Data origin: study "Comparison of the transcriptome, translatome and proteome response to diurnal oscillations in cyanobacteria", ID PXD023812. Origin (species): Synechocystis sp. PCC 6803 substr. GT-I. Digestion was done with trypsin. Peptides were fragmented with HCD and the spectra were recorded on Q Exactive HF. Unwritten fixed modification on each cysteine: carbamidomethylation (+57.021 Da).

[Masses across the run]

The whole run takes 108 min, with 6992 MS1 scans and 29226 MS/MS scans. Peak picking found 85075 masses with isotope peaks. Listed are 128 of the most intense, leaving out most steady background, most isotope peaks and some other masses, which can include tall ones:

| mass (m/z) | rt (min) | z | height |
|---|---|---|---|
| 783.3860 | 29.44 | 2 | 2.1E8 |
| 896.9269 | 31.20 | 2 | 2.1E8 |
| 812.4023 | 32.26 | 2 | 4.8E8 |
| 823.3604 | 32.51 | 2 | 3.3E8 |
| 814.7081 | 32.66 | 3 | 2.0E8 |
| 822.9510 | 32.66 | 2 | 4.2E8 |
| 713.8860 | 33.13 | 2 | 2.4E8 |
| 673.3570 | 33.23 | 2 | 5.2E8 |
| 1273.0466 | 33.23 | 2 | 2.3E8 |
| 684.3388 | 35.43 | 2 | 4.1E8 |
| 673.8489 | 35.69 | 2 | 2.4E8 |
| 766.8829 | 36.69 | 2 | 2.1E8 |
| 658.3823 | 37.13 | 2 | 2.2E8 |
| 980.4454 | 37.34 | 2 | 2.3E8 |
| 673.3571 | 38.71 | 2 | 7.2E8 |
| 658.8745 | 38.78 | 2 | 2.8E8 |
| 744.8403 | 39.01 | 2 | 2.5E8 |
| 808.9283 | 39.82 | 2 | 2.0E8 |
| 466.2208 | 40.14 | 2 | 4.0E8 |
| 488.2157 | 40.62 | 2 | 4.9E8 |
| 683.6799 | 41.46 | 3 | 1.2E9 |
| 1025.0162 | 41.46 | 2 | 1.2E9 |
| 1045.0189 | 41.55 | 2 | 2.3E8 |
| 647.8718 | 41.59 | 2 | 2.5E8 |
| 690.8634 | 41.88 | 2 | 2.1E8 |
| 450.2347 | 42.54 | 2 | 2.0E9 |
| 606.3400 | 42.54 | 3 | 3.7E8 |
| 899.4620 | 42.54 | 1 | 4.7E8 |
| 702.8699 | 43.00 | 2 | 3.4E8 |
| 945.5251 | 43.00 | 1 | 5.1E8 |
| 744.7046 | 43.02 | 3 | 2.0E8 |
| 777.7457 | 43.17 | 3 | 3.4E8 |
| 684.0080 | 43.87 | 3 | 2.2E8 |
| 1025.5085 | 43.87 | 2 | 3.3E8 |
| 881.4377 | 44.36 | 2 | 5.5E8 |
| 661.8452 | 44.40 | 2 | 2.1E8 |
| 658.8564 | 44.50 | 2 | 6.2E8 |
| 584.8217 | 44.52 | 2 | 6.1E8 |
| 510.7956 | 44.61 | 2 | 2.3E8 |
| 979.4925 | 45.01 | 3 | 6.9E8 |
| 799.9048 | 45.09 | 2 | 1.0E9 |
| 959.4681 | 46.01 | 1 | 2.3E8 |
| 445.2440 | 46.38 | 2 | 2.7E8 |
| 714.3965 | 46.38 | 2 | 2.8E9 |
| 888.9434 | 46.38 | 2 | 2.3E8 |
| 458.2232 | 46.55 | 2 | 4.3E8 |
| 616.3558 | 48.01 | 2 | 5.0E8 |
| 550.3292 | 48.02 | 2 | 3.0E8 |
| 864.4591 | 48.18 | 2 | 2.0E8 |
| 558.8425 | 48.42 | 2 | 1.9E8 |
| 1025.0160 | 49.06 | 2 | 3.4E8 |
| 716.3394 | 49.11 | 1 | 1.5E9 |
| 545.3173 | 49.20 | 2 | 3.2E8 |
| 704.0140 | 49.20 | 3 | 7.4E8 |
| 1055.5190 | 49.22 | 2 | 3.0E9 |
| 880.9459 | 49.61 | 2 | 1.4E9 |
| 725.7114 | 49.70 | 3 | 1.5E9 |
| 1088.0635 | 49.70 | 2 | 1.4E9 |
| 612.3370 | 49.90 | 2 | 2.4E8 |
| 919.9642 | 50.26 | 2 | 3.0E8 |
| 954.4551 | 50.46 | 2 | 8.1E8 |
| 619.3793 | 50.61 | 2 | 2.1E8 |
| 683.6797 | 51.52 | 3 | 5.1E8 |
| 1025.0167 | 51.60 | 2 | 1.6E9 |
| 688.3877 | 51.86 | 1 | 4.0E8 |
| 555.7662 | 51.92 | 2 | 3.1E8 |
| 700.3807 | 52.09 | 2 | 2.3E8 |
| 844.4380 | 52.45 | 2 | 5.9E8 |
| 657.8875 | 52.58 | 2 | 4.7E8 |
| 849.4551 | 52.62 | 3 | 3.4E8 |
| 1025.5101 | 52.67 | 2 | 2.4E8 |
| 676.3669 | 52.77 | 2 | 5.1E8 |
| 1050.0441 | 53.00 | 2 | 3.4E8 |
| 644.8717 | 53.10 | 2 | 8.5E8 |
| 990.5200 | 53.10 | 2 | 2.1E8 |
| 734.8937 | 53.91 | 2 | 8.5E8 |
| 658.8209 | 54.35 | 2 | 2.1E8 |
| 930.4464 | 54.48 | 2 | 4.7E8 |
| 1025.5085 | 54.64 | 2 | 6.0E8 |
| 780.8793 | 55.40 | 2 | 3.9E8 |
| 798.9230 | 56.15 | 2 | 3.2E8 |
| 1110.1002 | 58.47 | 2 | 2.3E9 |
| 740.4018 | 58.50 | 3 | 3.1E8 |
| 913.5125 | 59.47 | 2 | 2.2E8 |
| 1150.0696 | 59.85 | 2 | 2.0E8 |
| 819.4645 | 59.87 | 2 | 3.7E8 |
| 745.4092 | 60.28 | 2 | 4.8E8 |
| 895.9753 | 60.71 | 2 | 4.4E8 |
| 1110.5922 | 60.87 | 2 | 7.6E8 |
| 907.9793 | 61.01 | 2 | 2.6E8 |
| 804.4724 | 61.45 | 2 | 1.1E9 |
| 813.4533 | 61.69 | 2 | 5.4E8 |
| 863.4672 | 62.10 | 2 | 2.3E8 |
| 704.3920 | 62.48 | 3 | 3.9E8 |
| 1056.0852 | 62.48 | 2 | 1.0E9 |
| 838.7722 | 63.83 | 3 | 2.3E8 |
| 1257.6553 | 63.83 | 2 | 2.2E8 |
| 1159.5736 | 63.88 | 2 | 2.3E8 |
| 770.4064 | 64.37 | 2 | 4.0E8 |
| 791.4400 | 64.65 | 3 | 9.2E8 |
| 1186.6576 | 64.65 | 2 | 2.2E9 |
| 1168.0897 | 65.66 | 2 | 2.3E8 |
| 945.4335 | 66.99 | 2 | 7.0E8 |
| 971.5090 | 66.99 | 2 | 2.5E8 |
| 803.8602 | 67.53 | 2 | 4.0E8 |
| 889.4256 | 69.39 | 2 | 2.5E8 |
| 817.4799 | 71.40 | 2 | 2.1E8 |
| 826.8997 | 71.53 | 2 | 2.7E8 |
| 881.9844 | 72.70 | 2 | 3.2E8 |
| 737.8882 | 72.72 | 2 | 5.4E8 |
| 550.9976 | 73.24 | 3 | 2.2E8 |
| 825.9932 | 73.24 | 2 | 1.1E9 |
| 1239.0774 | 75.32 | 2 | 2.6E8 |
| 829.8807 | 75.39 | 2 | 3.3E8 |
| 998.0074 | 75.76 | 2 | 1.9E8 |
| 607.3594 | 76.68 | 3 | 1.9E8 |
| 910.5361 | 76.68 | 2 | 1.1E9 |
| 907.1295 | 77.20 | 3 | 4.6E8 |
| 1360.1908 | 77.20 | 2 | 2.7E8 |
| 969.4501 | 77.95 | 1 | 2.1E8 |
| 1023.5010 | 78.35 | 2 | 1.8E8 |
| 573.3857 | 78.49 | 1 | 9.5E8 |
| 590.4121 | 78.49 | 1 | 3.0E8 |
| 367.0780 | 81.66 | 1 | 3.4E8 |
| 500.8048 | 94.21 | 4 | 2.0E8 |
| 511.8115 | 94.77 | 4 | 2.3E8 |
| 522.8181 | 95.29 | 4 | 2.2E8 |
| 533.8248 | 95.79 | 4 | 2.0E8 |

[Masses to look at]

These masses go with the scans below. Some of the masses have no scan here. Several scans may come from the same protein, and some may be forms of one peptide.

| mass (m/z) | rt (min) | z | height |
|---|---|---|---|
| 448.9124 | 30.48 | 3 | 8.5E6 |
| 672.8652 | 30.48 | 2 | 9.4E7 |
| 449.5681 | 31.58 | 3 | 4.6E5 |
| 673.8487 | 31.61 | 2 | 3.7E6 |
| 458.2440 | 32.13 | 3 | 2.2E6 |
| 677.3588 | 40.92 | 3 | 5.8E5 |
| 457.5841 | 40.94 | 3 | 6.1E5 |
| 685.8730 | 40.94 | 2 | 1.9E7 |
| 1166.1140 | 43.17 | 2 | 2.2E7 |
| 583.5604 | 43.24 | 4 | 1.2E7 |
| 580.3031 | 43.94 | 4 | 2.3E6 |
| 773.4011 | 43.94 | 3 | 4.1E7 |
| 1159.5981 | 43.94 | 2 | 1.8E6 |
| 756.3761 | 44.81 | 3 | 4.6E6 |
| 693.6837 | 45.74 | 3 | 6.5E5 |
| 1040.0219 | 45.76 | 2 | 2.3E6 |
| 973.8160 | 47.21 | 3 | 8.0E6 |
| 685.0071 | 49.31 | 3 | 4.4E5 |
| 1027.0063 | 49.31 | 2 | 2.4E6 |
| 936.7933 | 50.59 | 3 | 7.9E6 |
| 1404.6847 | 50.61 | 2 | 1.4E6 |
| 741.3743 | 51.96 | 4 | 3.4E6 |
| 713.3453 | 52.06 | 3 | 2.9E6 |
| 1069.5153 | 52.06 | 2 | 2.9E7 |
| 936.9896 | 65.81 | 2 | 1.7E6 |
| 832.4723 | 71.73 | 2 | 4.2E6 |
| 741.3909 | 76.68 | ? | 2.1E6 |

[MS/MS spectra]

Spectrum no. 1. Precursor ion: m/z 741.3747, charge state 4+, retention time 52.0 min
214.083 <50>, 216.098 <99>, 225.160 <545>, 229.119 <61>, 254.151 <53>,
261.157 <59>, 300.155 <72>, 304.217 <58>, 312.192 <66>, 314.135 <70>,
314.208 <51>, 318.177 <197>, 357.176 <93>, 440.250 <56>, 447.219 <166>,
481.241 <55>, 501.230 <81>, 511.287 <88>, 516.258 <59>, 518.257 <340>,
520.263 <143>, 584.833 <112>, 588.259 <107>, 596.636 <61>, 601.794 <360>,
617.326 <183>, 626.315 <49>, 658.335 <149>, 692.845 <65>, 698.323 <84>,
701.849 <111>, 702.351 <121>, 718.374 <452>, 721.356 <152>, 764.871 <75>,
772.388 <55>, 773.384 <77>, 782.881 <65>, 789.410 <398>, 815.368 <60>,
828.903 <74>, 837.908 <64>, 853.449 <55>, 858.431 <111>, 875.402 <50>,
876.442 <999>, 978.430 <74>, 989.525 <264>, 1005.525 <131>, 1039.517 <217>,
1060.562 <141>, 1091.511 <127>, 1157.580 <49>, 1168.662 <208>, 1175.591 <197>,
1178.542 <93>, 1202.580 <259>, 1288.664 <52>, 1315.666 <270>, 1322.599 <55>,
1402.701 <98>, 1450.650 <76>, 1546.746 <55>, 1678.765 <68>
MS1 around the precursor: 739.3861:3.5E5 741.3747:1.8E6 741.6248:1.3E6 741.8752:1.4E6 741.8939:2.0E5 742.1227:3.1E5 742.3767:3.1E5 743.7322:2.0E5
Likeliest peptide: (+26)-VVSQADARGEYLSGSQLDALSATVAEGNK - 75%
Source protein: C-phycocyanin beta subunit (cpcB, Q54714), if the peptide is right
Explained peaks: int SQ at 216.098, b2 at 225.160, int LD at 229.119, y2 at 261.157, int LDA at 300.155, b3 at 312.192, y3 at 318.177, int QLD at 357.176, b4 at 440.250, y4 at 447.219, y5-NH3 at 501.230, b5 at 511.287, y5 at 518.257, b10^2+ at 520.263, b11^2+ at 601.794, y6 at 617.326, b6 at 626.315, b12^2+ at 658.335, b13-H2O^2+ at 692.845, b13^2+ at 701.849, b13^2+ isotope at 702.351, y7 at 718.374, b14-H2O^2+ at 721.356, b15-H2O^2+ at 764.871, y8-NH3 at 772.388, y8 at 789.410, b16-H2O^2+ at 828.903, b16^2+ at 837.908, b8 at 853.449, y9-H2O at 858.431, y9 at 876.442, y10 at 989.525, b10 at 1039.517, y11 at 1060.562, y12-H2O at 1157.580, y12 at 1175.591, b11 at 1202.580, y13 at 1288.664, b12 at 1315.666, b13 at 1402.701, b15 at 1546.746

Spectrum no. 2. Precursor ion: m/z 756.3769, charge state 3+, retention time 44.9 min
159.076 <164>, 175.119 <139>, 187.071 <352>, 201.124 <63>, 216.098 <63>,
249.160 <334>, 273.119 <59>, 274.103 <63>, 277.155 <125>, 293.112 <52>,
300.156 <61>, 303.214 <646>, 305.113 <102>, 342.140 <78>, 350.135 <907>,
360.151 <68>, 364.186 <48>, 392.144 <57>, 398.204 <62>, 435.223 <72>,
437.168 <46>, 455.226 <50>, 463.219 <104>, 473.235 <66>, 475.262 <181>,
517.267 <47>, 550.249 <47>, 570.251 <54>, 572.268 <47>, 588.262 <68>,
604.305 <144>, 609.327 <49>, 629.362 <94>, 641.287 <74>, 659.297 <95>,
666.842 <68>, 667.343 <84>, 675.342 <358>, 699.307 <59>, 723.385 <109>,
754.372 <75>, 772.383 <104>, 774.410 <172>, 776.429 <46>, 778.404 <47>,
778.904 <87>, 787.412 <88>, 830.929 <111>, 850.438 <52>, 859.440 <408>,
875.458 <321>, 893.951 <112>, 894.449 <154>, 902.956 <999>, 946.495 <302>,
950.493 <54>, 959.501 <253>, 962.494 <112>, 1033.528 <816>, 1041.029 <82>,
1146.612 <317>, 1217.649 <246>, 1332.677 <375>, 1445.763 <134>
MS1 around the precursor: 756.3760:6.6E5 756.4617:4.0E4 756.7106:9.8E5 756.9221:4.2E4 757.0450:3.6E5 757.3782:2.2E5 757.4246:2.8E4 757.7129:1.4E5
Likeliest peptide: GEYLSGSQLDALSATVAEGN(deam)KR - 99%
Source protein: C-phycocyanin beta subunit (cpcB, Q54714)
Explained peaks: a2 at 159.076, y1 at 175.119, b2 at 187.071, int LS at 201.124, int SQ at 216.098, int YL-CO at 249.160, int GSQ at 273.119, int YL at 277.155, int EY at 293.112, int LDA at 300.156, y2 at 303.214, b3 at 350.135, int SGSQ at 360.151, int YLS at 364.186, a4 at 435.223, b4 at 463.219, y4 at 475.262, y10^2+ at 517.267, b5 at 550.249, y5 at 604.305, y12^2+ at 609.327, y13^2+ at 666.842, y13^2+ isotope at 667.343, y6 at 675.342, y14^2+ at 723.385, y7 at 774.410, y15-H2O^2+ at 778.404, y15-NH3^2+ at 778.904, y15^2+ at 787.412, y16^2+ at 830.929, y17-H2O^2+ at 850.438, y17^2+ at 859.440, y8 at 875.458, y18-H2O^2+ at 893.951, y18-NH3^2+ at 894.449, y18^2+ at 902.956, y9 at 946.495, y19-H2O^2+ at 950.493, y19^2+ at 959.501, y10 at 1033.528, y20^2+ at 1041.029, y11 at 1146.612, y12 at 1217.649, y13 at 1332.677, y14 at 1445.763

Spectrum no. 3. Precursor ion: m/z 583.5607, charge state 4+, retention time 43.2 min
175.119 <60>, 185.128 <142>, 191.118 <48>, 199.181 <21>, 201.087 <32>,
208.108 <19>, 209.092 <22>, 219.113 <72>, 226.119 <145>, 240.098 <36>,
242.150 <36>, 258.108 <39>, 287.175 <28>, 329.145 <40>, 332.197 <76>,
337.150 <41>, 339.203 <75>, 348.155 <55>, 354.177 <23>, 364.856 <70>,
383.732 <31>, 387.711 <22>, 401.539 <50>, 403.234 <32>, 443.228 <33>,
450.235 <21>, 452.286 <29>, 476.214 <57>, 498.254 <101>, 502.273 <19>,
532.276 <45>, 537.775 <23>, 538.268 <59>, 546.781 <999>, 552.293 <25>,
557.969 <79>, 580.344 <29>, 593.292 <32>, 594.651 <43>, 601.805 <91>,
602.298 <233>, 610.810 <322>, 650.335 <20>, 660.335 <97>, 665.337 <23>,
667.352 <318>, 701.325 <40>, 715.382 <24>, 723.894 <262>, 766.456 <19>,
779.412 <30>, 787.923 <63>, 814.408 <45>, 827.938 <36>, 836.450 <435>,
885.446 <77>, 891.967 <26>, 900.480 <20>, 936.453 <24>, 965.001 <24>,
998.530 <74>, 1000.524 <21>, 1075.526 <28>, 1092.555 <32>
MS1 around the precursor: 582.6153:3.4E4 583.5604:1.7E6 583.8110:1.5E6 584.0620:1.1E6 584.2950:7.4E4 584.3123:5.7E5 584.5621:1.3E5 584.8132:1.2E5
Likeliest peptide: unidentified

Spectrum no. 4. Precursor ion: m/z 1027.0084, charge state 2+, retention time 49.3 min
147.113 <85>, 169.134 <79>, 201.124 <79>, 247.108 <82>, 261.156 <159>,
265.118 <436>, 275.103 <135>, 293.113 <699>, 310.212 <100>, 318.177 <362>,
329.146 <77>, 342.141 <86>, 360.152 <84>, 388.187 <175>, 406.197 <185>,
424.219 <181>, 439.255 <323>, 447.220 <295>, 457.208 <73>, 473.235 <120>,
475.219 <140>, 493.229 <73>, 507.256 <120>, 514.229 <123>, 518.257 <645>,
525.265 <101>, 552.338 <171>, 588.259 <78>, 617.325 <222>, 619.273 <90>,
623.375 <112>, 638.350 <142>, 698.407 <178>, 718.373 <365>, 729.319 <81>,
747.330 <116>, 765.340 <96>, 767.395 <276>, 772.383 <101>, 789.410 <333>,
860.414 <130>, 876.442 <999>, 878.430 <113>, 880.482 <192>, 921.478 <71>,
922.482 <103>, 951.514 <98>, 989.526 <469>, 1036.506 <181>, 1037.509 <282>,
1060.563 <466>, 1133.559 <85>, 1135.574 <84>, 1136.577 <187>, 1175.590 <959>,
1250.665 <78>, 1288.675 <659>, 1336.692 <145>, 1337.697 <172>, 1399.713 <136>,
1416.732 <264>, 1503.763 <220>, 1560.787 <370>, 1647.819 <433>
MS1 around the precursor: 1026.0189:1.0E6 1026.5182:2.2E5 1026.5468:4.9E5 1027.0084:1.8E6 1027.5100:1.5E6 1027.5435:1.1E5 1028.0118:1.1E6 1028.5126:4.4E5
Likeliest peptide: EYLSGSQLDALSATVAEGNK - 99%
Source protein: C-phycocyanin beta subunit (cpcB, Q54714)
Explained peaks: y1 at 147.113, int LS at 201.124, y2 at 261.156, a2 at 265.118, b2-H2O at 275.103, b2 at 293.113, y3 at 318.177, int SGSQ at 360.152, b3-H2O at 388.187, b3 at 406.197, y4 at 447.220, b4-H2O at 475.219, b4 at 493.229, y5 at 518.257, y6 at 617.325, b6-H2O at 619.273, y7 at 718.373, b7-H2O at 747.330, b7 at 765.340, y8-NH3 at 772.383, y8 at 789.410, b8-H2O at 860.414, y9 at 876.442, b8 at 878.430, y10 at 989.526, y11 at 1060.563, y12 at 1175.590, y13 at 1288.675, y14-NH3 at 1399.713, y14 at 1416.732, y15 at 1503.763, y16 at 1560.787, y17 at 1647.819

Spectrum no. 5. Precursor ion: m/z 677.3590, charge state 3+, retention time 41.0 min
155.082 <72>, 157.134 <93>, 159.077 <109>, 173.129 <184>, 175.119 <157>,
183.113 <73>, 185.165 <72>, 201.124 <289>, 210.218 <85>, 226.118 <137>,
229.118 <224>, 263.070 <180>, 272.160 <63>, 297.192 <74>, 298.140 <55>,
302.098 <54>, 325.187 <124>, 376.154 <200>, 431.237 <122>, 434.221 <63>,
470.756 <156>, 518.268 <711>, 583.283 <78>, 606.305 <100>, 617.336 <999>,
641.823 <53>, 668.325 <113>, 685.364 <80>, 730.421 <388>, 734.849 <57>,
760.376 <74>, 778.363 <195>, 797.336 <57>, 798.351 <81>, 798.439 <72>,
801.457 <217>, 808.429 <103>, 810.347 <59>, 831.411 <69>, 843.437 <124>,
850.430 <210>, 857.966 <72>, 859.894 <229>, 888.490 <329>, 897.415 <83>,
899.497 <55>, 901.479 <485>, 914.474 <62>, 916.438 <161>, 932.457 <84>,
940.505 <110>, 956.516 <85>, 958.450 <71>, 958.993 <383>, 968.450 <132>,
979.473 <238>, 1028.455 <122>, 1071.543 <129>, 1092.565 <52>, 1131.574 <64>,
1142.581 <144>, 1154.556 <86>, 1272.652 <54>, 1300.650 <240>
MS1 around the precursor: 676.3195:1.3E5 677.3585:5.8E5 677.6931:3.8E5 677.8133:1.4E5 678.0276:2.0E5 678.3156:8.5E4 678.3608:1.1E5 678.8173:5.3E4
Likeliest peptide: IDSVNRITGN(deam)ASAIVSNAAR - 99%
Source protein: C-phycocyanin beta subunit (cpcB, Q54714)
Explained peaks: int TG at 159.077, y1 at 175.119, a2 at 201.124, b2 at 229.118, int ITG at 272.160, b3-H2O at 298.140, y4 at 431.237, y5 at 518.268, b12-H2O^2+ at 606.305, y6 at 617.336, b13-H2O^2+ at 641.823, b6 at 685.364, y7 at 730.421, b7 at 798.439, y8 at 801.457, y16^2+ at 808.429, y17^2+ at 857.966, y9 at 888.490, b8 at 899.497, y18^2+ at 901.479, b9 at 956.516, y19^2+ at 958.993, b10 at 1071.543, y12 at 1131.574, b11 at 1142.581, a13 at 1272.652, b13 at 1300.650

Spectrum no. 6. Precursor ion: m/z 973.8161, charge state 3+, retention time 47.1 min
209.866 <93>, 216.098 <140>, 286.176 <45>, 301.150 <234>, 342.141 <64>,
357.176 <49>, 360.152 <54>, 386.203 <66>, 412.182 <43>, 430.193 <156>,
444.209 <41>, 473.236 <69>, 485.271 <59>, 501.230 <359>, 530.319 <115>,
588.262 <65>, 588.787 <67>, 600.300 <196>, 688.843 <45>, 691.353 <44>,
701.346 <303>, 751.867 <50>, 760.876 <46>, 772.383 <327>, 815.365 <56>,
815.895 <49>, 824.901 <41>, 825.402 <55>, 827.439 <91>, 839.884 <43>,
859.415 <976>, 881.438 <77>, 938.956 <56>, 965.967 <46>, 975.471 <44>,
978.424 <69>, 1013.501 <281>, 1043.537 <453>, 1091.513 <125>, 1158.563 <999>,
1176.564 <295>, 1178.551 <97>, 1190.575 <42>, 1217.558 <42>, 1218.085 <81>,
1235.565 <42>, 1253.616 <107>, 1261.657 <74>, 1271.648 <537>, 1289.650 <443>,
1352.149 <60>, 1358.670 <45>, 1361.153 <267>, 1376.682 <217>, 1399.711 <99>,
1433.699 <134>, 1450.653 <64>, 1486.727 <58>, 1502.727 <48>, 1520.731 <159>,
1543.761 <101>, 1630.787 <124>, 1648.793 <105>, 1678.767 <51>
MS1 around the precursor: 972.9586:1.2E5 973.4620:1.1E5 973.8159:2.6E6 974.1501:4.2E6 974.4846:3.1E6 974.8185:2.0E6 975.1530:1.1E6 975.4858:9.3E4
Likeliest peptide: VVSQADARGEYLSGSQLDALSATVAEGN(-nh3)K - 75%
Source protein: C-phycocyanin beta subunit (cpcB, Q54714), if the peptide is right
Explained peaks: int SQ at 216.098, b3 at 286.176, y3 at 301.150, int QLD at 357.176, int SGSQ at 360.152, int VSQA at 386.203, y4-H2O at 412.182, y4 at 430.193, int SQLD at 444.209, b5 at 485.271, y5 at 501.230, b11^2+ at 588.787, b6 at 600.300, b13^2+ at 688.843, y14-H2O^2+ at 691.353, y7 at 701.346, b15-H2O^2+ at 751.867, b15^2+ at 760.876, y8 at 772.383, y17^2+ at 815.895, b16^2+ at 824.901, b16^2+ isotope at 825.402, b8 at 827.439, y9 at 859.415, b17^2+ at 881.438, b18^2+ at 938.956, b19-NH3^2+ at 965.967, b10 at 1013.501, y11 at 1043.537, y12 at 1158.563, b11 at 1176.564, y24^2+ at 1218.085, y25^2+ at 1253.616, a12 at 1261.657, y13 at 1271.648, b12 at 1289.650, y27-H2O^2+ at 1352.149, b13-H2O at 1358.670, y27^2+ at 1361.153, b13 at 1376.682, y14 at 1399.711, b14 at 1433.699, y15 at 1486.727, b15-H2O at 1502.727, b15 at 1520.731, y16 at 1543.761, y17 at 1630.787, b16 at 1648.793

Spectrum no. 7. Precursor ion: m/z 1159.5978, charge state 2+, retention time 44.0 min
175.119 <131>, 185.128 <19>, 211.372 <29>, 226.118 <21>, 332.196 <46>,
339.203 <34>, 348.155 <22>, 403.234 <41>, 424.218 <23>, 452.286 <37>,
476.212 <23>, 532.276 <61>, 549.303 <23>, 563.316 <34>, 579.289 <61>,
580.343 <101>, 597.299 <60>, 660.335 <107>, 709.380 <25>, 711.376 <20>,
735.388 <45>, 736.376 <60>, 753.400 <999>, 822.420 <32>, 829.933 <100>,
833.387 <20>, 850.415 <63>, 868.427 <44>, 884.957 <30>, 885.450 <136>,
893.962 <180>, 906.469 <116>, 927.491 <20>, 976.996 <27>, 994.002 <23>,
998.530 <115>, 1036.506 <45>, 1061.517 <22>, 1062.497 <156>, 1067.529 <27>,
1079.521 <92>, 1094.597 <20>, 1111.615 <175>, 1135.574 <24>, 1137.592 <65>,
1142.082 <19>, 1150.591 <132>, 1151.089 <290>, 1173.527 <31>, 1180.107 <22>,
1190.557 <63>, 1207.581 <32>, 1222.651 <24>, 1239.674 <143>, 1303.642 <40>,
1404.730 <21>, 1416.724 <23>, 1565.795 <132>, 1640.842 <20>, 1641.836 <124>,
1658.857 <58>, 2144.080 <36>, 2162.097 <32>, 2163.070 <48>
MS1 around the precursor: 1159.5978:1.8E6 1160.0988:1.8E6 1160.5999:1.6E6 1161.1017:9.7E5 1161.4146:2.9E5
Likeliest peptide: ALFAEQPQLIQPGGN(deam)AYTSRR - 99%
Source protein: C-phycocyanin beta subunit (cpcB, Q54714)
Explained peaks: y1 at 175.119, b2 at 185.128, int QP at 226.118, b3 at 332.196, int PQL at 339.203, int FAE at 348.155, b4 at 403.234, int PQLI at 452.286, int FAEQ at 476.212, b5 at 532.276, int PQLIQ at 580.343, b6 at 660.335, y6-H2O at 735.388, y6-NH3 at 736.376, y6 at 753.400, y15^2+ at 829.933, y7-H2O at 850.415, y7 at 868.427, y16-H2O^2+ at 884.957, b8 at 885.450, y16^2+ at 893.962, y18^2+ at 994.002, b9 at 998.530, y10-H2O at 1061.517, y10-NH3 at 1062.497, y19^2+ at 1067.529, y10 at 1079.521, b10-NH3 at 1094.597, b10 at 1111.615, parent-H2O^2+ at 1150.591, parent-NH3^2+ at 1151.089, y11-NH3 at 1190.557, y11 at 1207.581, b11-NH3 at 1222.651, b11 at 1239.674, y12-NH3 at 1303.642, y13-NH3 at 1416.724, b15 at 1565.795, y15-H2O at 1640.842, y15-NH3 at 1641.836, y15 at 1658.857, b20 at 2144.080

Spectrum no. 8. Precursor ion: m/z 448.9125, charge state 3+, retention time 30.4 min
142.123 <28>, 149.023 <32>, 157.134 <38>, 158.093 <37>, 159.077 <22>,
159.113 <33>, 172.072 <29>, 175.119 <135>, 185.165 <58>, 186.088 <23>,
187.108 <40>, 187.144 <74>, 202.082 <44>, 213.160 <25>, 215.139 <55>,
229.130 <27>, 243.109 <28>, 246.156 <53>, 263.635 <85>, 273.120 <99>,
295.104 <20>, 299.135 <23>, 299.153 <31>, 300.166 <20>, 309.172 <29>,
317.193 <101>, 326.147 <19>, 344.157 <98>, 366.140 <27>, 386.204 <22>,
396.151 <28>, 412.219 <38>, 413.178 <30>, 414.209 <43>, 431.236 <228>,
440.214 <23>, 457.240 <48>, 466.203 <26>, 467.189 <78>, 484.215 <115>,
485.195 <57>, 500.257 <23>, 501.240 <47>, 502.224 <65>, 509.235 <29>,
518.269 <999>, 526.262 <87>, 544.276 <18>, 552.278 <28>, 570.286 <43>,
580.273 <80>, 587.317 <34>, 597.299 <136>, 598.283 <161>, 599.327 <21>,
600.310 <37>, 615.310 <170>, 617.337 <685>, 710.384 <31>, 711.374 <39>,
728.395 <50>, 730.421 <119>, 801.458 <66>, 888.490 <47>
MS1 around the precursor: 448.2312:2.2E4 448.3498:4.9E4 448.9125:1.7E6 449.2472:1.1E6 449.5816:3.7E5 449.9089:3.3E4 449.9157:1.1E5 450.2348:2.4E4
Compared with scan 5, the neutral mass is about 685.34 Da lighter. Recurring here: that scan's y1, y4, y5, y6, y7, y8 and y9. Shifted by that mass: that scan's b10 to 386.204 (b4 here), b11 to 457.240 (b5 here), b13 to 615.310 (b7 here).
Likeliest peptide: ITGNASAIVSNAAR - 99%
Source protein: C-phycocyanin beta subunit (cpcB, Q54714)
Explained peaks: y1-NH3 at 158.093, int TG at 159.077, int VS-CO at 159.113, int GN at 172.072, y1 at 175.119, int IV-CO at 185.165, int NA at 186.088, int VS at 187.108, a2 at 187.144, int SN at 202.082, int IV at 213.160, b2 at 215.139, y2-NH3 at 229.130, int GNA at 243.109, y2 at 246.156, int TGN at 273.120, y3-NH3 at 300.166, y6^2+ at 309.172, y3 at 317.193, int TGNA at 344.157, b4 at 386.204, y4-NH3 at 414.209, y4 at 431.236, b5-NH3 at 440.214, b5 at 457.240, y5-H2O at 500.257, y5-NH3 at 501.240, y5 at 518.269, b6-H2O at 526.262, b6 at 544.276, a7 at 587.317, b7-H2O at 597.299, b7-NH3 at 598.283, y6-H2O at 599.327, y6-NH3 at 600.310, b7 at 615.310, y6 at 617.337, b8-H2O at 710.384, b8-NH3 at 711.374, b8 at 728.395, y7 at 730.421, y8 at 801.458, y9 at 888.490

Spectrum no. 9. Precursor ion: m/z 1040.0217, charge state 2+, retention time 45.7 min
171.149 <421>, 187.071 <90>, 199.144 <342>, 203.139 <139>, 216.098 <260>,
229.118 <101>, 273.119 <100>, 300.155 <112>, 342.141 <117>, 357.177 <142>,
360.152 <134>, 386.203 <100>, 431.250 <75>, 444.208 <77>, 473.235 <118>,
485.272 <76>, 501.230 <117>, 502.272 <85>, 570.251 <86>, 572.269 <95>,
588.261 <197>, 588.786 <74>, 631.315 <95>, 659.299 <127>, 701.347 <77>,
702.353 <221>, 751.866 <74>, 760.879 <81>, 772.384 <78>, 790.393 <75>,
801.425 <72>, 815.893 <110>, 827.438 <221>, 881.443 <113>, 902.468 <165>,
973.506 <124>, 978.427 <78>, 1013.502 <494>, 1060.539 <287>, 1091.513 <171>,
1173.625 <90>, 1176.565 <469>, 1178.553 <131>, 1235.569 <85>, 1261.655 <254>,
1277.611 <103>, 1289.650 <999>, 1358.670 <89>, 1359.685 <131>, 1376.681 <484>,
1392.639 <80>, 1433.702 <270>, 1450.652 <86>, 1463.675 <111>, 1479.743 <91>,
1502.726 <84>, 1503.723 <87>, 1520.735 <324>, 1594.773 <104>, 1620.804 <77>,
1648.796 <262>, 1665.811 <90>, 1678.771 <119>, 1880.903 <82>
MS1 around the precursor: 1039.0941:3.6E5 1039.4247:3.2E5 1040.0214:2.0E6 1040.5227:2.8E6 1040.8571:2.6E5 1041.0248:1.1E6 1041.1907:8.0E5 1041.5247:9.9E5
Likeliest peptide: VVSQADARGEYLSGSQLDAL - 99%
Source protein: C-phycocyanin beta subunit (cpcB, Q54714)
Explained peaks: a2 at 171.149, int AD at 187.071, b2 at 199.144, y2 at 203.139, int SQ at 216.098, int LD at 229.118, int GSQ at 273.119, y3-H2O at 300.155, int QLD at 357.177, int SGSQ at 360.152, int VSQA at 386.203, y4 at 431.250, int SQLD at 444.208, b5 at 485.272, b11^2+ at 588.786, b15-H2O^2+ at 751.866, b15^2+ at 760.879, y8-H2O at 772.384, y8 at 790.393, b16-H2O^2+ at 815.893, b8 at 827.438, b17^2+ at 881.443, b10 at 1013.502, b11 at 1176.565, y11-NH3 at 1178.553, y12-NH3 at 1235.569, a12 at 1261.655, b12 at 1289.650, b13-H2O at 1358.670, b13-H2O isotope at 1359.685, b13 at 1376.681, b14 at 1433.702, y14 at 1479.743, b15-H2O at 1502.726, b15-H2O isotope at 1503.723, b15 at 1520.735, y15 at 1594.773, a16 at 1620.804, b16 at 1648.796, y16 at 1665.811, y18 at 1880.903

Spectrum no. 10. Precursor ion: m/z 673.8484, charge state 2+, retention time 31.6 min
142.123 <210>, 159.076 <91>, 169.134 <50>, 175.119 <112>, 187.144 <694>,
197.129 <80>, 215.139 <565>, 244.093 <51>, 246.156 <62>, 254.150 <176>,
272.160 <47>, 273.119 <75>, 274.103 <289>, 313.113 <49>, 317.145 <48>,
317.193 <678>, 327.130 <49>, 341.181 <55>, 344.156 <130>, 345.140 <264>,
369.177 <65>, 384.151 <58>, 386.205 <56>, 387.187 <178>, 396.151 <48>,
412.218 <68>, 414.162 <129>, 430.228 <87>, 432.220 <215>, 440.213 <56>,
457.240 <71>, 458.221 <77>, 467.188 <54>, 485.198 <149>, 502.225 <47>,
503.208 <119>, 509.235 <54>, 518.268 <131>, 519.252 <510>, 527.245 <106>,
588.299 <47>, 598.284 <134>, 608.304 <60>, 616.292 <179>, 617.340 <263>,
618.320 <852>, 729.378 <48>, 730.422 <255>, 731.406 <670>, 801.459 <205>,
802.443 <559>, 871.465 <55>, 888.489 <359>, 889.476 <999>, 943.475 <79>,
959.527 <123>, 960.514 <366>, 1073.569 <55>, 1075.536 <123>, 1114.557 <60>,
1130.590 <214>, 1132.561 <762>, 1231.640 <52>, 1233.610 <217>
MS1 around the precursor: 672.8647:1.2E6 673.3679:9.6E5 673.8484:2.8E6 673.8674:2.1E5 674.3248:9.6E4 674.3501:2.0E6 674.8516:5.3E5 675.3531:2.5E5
Relative to scan 8, the neutral mass is about 1.97 Da heavier. Shared peaks include scan 8's b2, y1, y2 and y3.
Likeliest peptide: ITGN(deam)ASAIVSN(deam)AAR - 99%
Source protein: C-phycocyanin beta subunit (cpcB, Q54714)
Explained peaks: int TG at 159.076, y1 at 175.119, a2 at 187.144, b2-H2O at 197.129, b2 at 215.139, int GN(deam)A at 244.093, y2 at 246.156, b3-H2O at 254.150, b3 at 272.160, int TGN(deam) at 274.103, y3 at 317.193, int TGN(deam)A at 345.140, b4-H2O at 369.177, b4 at 387.187, a5 at 430.228, y4 at 432.220, b5-H2O at 440.213, b5 at 458.221, y5-NH3 at 502.225, y5 at 519.252, b6-H2O at 527.245, a7 at 588.299, b7-H2O at 598.284, y13-H2O^2+ at 608.304, b7 at 616.292, y6 at 618.320, b8 at 729.378, y7 at 731.406, y8 at 802.443, y9-H2O at 871.465, y9 at 889.476, y10 at 960.514, y11 at 1075.536, y12-H2O at 1114.557, y12 at 1132.561, y13 at 1233.610

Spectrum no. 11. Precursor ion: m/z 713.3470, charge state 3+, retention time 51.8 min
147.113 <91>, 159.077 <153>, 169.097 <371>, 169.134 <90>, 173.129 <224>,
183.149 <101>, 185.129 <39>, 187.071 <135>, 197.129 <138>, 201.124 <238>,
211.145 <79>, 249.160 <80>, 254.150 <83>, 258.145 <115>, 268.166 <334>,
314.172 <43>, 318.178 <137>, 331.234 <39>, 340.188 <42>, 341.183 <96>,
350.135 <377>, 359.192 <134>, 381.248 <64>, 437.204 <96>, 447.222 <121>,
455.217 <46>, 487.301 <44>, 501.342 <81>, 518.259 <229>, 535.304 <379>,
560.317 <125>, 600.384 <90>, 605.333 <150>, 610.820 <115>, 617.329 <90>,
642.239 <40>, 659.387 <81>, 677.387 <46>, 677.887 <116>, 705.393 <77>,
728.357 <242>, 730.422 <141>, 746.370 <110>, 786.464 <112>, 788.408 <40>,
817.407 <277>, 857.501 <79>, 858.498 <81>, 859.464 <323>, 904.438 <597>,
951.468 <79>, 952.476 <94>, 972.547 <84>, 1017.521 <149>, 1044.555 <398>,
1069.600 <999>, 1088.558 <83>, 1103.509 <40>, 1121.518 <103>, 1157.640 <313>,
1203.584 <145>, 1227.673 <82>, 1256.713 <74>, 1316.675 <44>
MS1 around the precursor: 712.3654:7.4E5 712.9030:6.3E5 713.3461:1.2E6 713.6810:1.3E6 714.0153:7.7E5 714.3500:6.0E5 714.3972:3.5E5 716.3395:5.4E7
Compared with scan 4, the neutral mass is about 85.02 Da heavier. Shared peaks include scan 4's y1, y3, y4, y5 and y6.
Likeliest peptide: GEYLSGSQLDALSAT(fo)VAEGNK - 90%
Source protein: C-phycocyanin beta subunit (cpcB, Q54714)
Explained peaks: y1 at 147.113, a2 at 159.077, b2 at 187.071, int LSG at 258.145, y3 at 318.178, b3 at 350.135, y4 at 447.222, y5 at 518.259, y6 at 617.329, y7-H2O at 728.357, y7 at 746.370, y8 at 817.407, y9 at 904.438, y10 at 1017.521, y11 at 1088.558, b11-H2O at 1103.509, b11 at 1121.518, y12 at 1203.584, y13 at 1316.675

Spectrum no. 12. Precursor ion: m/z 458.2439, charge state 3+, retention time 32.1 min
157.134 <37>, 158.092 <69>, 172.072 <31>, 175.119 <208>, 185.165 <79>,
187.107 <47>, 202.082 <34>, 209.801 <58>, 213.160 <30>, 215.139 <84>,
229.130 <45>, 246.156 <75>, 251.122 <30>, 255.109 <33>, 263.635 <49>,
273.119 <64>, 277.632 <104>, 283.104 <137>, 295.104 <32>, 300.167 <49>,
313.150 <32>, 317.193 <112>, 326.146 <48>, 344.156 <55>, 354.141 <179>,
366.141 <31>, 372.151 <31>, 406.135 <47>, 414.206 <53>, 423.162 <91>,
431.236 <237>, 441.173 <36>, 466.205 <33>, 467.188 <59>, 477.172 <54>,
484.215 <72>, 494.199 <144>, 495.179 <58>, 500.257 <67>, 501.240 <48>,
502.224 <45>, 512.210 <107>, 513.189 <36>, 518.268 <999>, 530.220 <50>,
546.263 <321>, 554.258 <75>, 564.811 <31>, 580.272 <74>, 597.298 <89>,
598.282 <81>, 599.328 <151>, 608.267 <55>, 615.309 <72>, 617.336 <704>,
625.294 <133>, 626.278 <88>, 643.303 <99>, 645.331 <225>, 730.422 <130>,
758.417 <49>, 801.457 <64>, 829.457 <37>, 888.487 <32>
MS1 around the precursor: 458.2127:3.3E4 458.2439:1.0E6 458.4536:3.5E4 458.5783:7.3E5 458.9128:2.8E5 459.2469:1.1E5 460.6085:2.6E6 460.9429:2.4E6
Likeliest peptide: (fo)-ITGNASAIVSNAAR - 40% / ITGNAS(fo)AIVSNAAR - 15% / IT(fo)GNASAIVSNAAR - 15%
The doubt is over which residue is modified.
Source protein: C-phycocyanin beta subunit (cpcB, Q54714), if the peptide is right
Explained peaks under the best match: y1-NH3 at 158.092, int GN at 172.072, y1 at 175.119, int IV-CO at 185.165, int VS at 187.107, int SN at 202.082, int IV at 213.160, a2 at 215.139, y2-NH3 at 229.130, y2 at 246.156, y5-NH3^2+ at 251.122, int TGN-H2O at 255.109, int TGN at 273.119, y3-NH3 at 300.167, y3 at 317.193, int TGNA at 344.156, y4 at 431.236, y5-H2O at 500.257, y5-NH3 at 501.240, y5 at 518.268, b6-H2O at 554.258, y6-H2O at 599.328, a7 at 615.309, y6 at 617.336, b7-H2O at 625.294, b7-NH3 at 626.278, b7 at 643.303, y7 at 730.422, y8 at 801.457, y9 at 888.487

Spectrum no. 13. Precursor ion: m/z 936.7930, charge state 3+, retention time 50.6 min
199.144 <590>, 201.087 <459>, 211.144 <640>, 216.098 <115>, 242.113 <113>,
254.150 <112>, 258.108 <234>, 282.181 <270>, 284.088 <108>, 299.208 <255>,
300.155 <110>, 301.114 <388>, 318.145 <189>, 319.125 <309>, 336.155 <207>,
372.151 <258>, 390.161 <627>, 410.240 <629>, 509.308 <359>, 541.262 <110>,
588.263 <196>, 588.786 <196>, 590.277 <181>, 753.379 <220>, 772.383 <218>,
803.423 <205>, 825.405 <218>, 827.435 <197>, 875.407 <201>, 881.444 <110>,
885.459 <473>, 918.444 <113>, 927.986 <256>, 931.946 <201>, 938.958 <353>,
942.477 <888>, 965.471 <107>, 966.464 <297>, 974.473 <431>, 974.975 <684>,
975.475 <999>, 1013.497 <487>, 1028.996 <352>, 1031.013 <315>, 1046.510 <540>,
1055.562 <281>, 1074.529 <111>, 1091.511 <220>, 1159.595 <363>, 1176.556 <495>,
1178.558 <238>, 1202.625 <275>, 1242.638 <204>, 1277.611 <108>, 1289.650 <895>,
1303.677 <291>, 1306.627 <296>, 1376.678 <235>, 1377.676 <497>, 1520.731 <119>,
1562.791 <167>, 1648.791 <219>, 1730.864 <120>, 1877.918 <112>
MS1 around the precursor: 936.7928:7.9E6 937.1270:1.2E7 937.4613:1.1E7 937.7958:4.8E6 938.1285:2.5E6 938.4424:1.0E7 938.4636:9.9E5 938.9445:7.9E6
Relative to scan 9, this peptide measures about 729.33 Da heavier. Shared peaks include that scan's b10, b11, b11^2+, b12, b13, b15, b16 and b17^2+.
Likeliest peptide: VVSQADARGEYLSGSQLDALSATVAEGN - 99%
Source protein: C-phycocyanin beta subunit (cpcB, Q54714)
Explained peaks: b2 at 199.144, int ADA at 258.108, int LDA at 300.155, y3-H2O at 301.114, y3 at 319.125, y4-H2O at 372.151, y4 at 390.161, b11^2+ at 588.786, y6 at 590.277, b8 at 827.435, b17^2+ at 881.444, b18^2+ at 938.958, b19-H2O^2+ at 965.471, b19^2+ at 974.473, b19^2+ isotope at 974.975, b19^2+ 2nd isotope at 975.475, b10 at 1013.497, b20^2+ at 1031.013, b21^2+ at 1074.529, b11 at 1176.556, b12 at 1289.650, b13 at 1376.678, b15 at 1520.731, b16 at 1648.791

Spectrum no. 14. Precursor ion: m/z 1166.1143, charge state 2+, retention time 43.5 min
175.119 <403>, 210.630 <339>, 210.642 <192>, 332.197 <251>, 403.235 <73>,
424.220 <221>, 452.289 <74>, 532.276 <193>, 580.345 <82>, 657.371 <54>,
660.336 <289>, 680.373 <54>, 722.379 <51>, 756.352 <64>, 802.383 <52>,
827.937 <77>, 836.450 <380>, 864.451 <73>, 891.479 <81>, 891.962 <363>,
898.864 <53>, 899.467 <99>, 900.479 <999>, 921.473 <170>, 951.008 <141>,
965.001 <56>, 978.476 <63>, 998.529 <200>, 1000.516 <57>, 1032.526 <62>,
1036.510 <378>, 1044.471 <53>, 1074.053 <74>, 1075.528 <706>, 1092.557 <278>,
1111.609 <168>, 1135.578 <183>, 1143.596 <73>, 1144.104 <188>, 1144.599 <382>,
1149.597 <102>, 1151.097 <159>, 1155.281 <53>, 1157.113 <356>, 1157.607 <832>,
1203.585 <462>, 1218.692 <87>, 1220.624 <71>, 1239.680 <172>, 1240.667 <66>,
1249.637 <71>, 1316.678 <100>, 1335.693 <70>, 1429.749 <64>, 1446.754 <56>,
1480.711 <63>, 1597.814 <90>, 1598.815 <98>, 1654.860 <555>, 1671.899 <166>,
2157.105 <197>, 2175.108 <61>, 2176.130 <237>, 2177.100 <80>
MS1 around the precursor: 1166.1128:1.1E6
Compared with scan 7, the neutral mass is about 13.03 Da heavier. Recurring here: scan 7's b3, b4, b5, b6, b9, b10, b11 and y1. Shifted by that mass, divided by the ion's charge: scan 7's b20 to 2157.105, y10 to 1092.557, y11 to 1220.624, y15 to 1671.899, y15^2+ to 836.450.
Likeliest peptide: ALFAEQPQLIQPGGNAYTSR(me)R - 80%
Source protein: C-phycocyanin beta subunit (cpcB, Q54714), if the peptide is right
Explained peaks: y1 at 175.119, b3 at 332.197, b4 at 403.235, int PQLI at 452.289, b5 at 532.276, int PQLIQ at 580.345, b6 at 660.336, y15-NH3^2+ at 827.937, y15^2+ at 836.450, y16-H2O^2+ at 891.479, y16-NH3^2+ at 891.962, y16^2+ at 900.479, y17^2+ at 965.001, y9-NH3 at 978.476, b9 at 998.529, y18^2+ at 1000.516, y19^2+ at 1074.053, y10-NH3 at 1075.528, y10 at 1092.557, b10 at 1111.609, parent-H2O^2+ at 1157.113, parent-NH3^2+ at 1157.607, y11-NH3 at 1203.585, y11 at 1220.624, b11 at 1239.680, y12-NH3 at 1316.678, y13-NH3 at 1429.749, y15-NH3 at 1654.860, y15 at 1671.899, b20 at 2157.105

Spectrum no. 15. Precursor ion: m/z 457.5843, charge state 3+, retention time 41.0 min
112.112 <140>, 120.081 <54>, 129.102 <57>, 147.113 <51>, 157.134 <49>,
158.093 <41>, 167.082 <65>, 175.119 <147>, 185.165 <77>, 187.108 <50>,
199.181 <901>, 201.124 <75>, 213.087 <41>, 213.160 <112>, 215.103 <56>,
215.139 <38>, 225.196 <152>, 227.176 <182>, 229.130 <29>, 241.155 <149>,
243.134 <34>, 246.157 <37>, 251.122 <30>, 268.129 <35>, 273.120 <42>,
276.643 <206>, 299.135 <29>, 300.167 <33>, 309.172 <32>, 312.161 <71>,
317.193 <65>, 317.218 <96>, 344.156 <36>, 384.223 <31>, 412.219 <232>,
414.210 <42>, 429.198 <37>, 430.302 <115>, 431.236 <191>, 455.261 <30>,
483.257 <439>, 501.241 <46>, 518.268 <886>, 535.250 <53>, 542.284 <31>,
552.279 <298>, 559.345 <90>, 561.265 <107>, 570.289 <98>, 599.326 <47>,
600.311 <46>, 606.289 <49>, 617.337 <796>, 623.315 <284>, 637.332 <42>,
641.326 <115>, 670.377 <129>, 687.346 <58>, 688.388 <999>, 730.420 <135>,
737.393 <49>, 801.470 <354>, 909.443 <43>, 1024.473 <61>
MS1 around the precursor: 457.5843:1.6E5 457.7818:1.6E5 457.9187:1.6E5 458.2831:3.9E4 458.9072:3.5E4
Compared with scan 8, the neutral mass is about 26.02 Da heavier. The peaks in common include scan 8's y1, y2, y3, y4, y5, y6, y6^2+ and y7. Shifted by that mass: that scan's b2 to 241.155, b4 to 412.219, b5 to 483.257, b6 to 570.289, b7 to 641.326.
Likeliest peptide: (+26)-ITGNASAIVSNAAR - 90%
Source protein: C-phycocyanin beta subunit (cpcB, Q54714)
Explained peaks: a1 at 112.112, y1-NH3 at 158.093, y1 at 175.119, int VS at 187.108, a2 at 213.160, y2-NH3 at 229.130, b2 at 241.155, y2 at 246.157, y5-NH3^2+ at 251.122, int TGN at 273.120, y3-NH3 at 300.167, y6^2+ at 309.172, y3 at 317.193, int TGNA at 344.156, a4 at 384.223, b4 at 412.219, y4-NH3 at 414.210, y4 at 431.236, a5 at 455.261, b5 at 483.257, y5-NH3 at 501.241, y5 at 518.268, b6-H2O at 552.279, b6 at 570.289, y6-H2O at 599.326, y6-NH3 at 600.311, y6 at 617.337, b7-H2O at 623.315, b7 at 641.326, y7 at 730.420

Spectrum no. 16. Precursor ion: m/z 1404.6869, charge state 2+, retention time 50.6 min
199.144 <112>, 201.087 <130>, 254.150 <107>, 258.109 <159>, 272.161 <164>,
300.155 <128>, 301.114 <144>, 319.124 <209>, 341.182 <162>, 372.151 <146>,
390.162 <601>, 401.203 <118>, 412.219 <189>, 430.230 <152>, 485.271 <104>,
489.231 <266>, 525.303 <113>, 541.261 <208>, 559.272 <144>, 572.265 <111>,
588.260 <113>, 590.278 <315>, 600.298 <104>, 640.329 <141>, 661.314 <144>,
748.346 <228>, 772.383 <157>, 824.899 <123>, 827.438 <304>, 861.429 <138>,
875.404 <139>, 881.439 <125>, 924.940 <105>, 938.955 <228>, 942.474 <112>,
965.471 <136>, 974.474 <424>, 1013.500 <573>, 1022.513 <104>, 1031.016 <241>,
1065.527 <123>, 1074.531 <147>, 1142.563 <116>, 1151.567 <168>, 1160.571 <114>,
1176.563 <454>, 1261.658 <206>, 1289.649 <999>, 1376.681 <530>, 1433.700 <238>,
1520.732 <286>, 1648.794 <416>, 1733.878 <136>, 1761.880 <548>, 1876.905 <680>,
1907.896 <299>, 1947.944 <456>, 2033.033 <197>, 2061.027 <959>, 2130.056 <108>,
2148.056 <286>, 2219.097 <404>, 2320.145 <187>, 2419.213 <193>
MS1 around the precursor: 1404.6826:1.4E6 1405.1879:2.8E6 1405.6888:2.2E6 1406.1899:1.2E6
Same neutral mass as scan 13, at another charge and at about the same time. Recurring here: scan 13's b17^2+, b18^2+, b19^2+, b20^2+, b21^2+, y3, y4 and y6.
Likeliest peptide: VVSQADARGEYLSGSQLDALSATVAEGN - 99%
Source protein: C-phycocyanin beta subunit (cpcB, Q54714)
Explained peaks: b2 at 199.144, int AE at 201.087, int ALS-H2O at 254.150, int ADA at 258.109, int ALS at 272.161, int LDA at 300.155, y3-H2O at 301.114, y3 at 319.124, y4-H2O at 372.151, y4 at 390.162, int TVAE at 401.203, b5 at 485.271, y5 at 489.231, y6-H2O at 572.265, y6 at 590.278, b6 at 600.298, y7 at 661.314, y8 at 748.346, b16^2+ at 824.899, b8 at 827.438, y9 at 861.429, b17^2+ at 881.439, b18^2+ at 938.955, b19-H2O^2+ at 965.471, b19^2+ at 974.474, b10 at 1013.500, b20^2+ at 1031.016, b21-H2O^2+ at 1065.527, b21^2+ at 1074.531, y12-H2O at 1142.563, b23-H2O^2+ at 1151.567, y12 at 1160.571, b11 at 1176.563, a12 at 1261.658, b12 at 1289.649, b13 at 1376.681, b14 at 1433.700, b15 at 1520.732, b16 at 1648.794, a17 at 1733.878, b17 at 1761.880, b18 at 1876.905, y19-NH3 at 1907.896, b19 at 1947.944, a20 at 2033.033, b20 at 2061.027, b21-H2O at 2130.056, b21 at 2148.056, b22 at 2219.097, b23 at 2320.145, b24 at 2419.213

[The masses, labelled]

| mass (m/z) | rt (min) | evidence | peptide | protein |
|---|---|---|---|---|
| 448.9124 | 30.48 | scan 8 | ITGNASAIVSNAAR | cpcB |
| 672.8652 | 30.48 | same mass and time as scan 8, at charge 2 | ITGNASAIVSNAAR | cpcB |
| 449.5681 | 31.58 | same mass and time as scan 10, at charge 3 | ITGN(deam)ASAIVSN(deam)AAR | cpcB |
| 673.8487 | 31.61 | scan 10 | ITGN(deam)ASAIVSN(deam)AAR | cpcB |
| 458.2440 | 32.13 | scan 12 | (fo)-ITGNASAIVSNAAR (only a guess) | cpcB, if the peptide is right |
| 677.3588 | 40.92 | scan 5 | IDSVNRITGN(deam)ASAIVSNAAR | cpcB |
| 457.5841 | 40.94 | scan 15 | (+26)-ITGNASAIVSNAAR | cpcB |
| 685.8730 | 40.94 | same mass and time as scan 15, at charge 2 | (+26)-ITGNASAIVSNAAR | cpcB |
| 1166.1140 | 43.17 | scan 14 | ALFAEQPQLIQPGGNAYTSR(me)R (uncertain) | cpcB, if the peptide is right |
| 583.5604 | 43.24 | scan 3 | unknown | - |
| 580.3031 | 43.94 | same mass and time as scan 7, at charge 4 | ALFAEQPQLIQPGGN(deam)AYTSRR | cpcB |
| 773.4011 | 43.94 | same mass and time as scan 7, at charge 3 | ALFAEQPQLIQPGGN(deam)AYTSRR | cpcB |
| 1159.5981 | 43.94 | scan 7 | ALFAEQPQLIQPGGN(deam)AYTSRR | cpcB |
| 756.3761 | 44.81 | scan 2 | GEYLSGSQLDALSATVAEGN(deam)KR | cpcB |
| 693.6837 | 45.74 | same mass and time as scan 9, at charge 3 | VVSQADARGEYLSGSQLDAL | cpcB |
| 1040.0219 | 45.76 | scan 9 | VVSQADARGEYLSGSQLDAL | cpcB |
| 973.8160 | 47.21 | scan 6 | VVSQADARGEYLSGSQLDALSATVAEGN(-nh3)K (uncertain) | cpcB, if the peptide is right |
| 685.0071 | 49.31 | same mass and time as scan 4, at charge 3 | EYLSGSQLDALSATVAEGNK | cpcB |
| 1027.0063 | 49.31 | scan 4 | EYLSGSQLDALSATVAEGNK | cpcB |
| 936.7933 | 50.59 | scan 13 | VVSQADARGEYLSGSQLDALSATVAEGN | cpcB |
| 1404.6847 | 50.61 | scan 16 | VVSQADARGEYLSGSQLDALSATVAEGN | cpcB |
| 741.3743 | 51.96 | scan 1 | (+26)-VVSQADARGEYLSGSQLDALSATVAEGNK (uncertain) | cpcB, if the peptide is right |
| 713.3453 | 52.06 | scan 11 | GEYLSGSQLDALSAT(fo)VAEGNK | cpcB |
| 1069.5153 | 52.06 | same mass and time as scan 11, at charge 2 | GEYLSGSQLDALSAT(fo)VAEGNK | cpcB |
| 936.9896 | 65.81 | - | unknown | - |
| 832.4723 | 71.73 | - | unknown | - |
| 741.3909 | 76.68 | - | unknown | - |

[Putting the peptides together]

- Scans 2, 4, 5, 7, 8, 9, 10, 11, 13, 15 and 16: 8 peptides of C-phycocyanin beta subunit (cpcB, Q54714). These scans cover residues 8-78 of its 172 residues. Scans 1, 6, 12 and 14 may belong here too.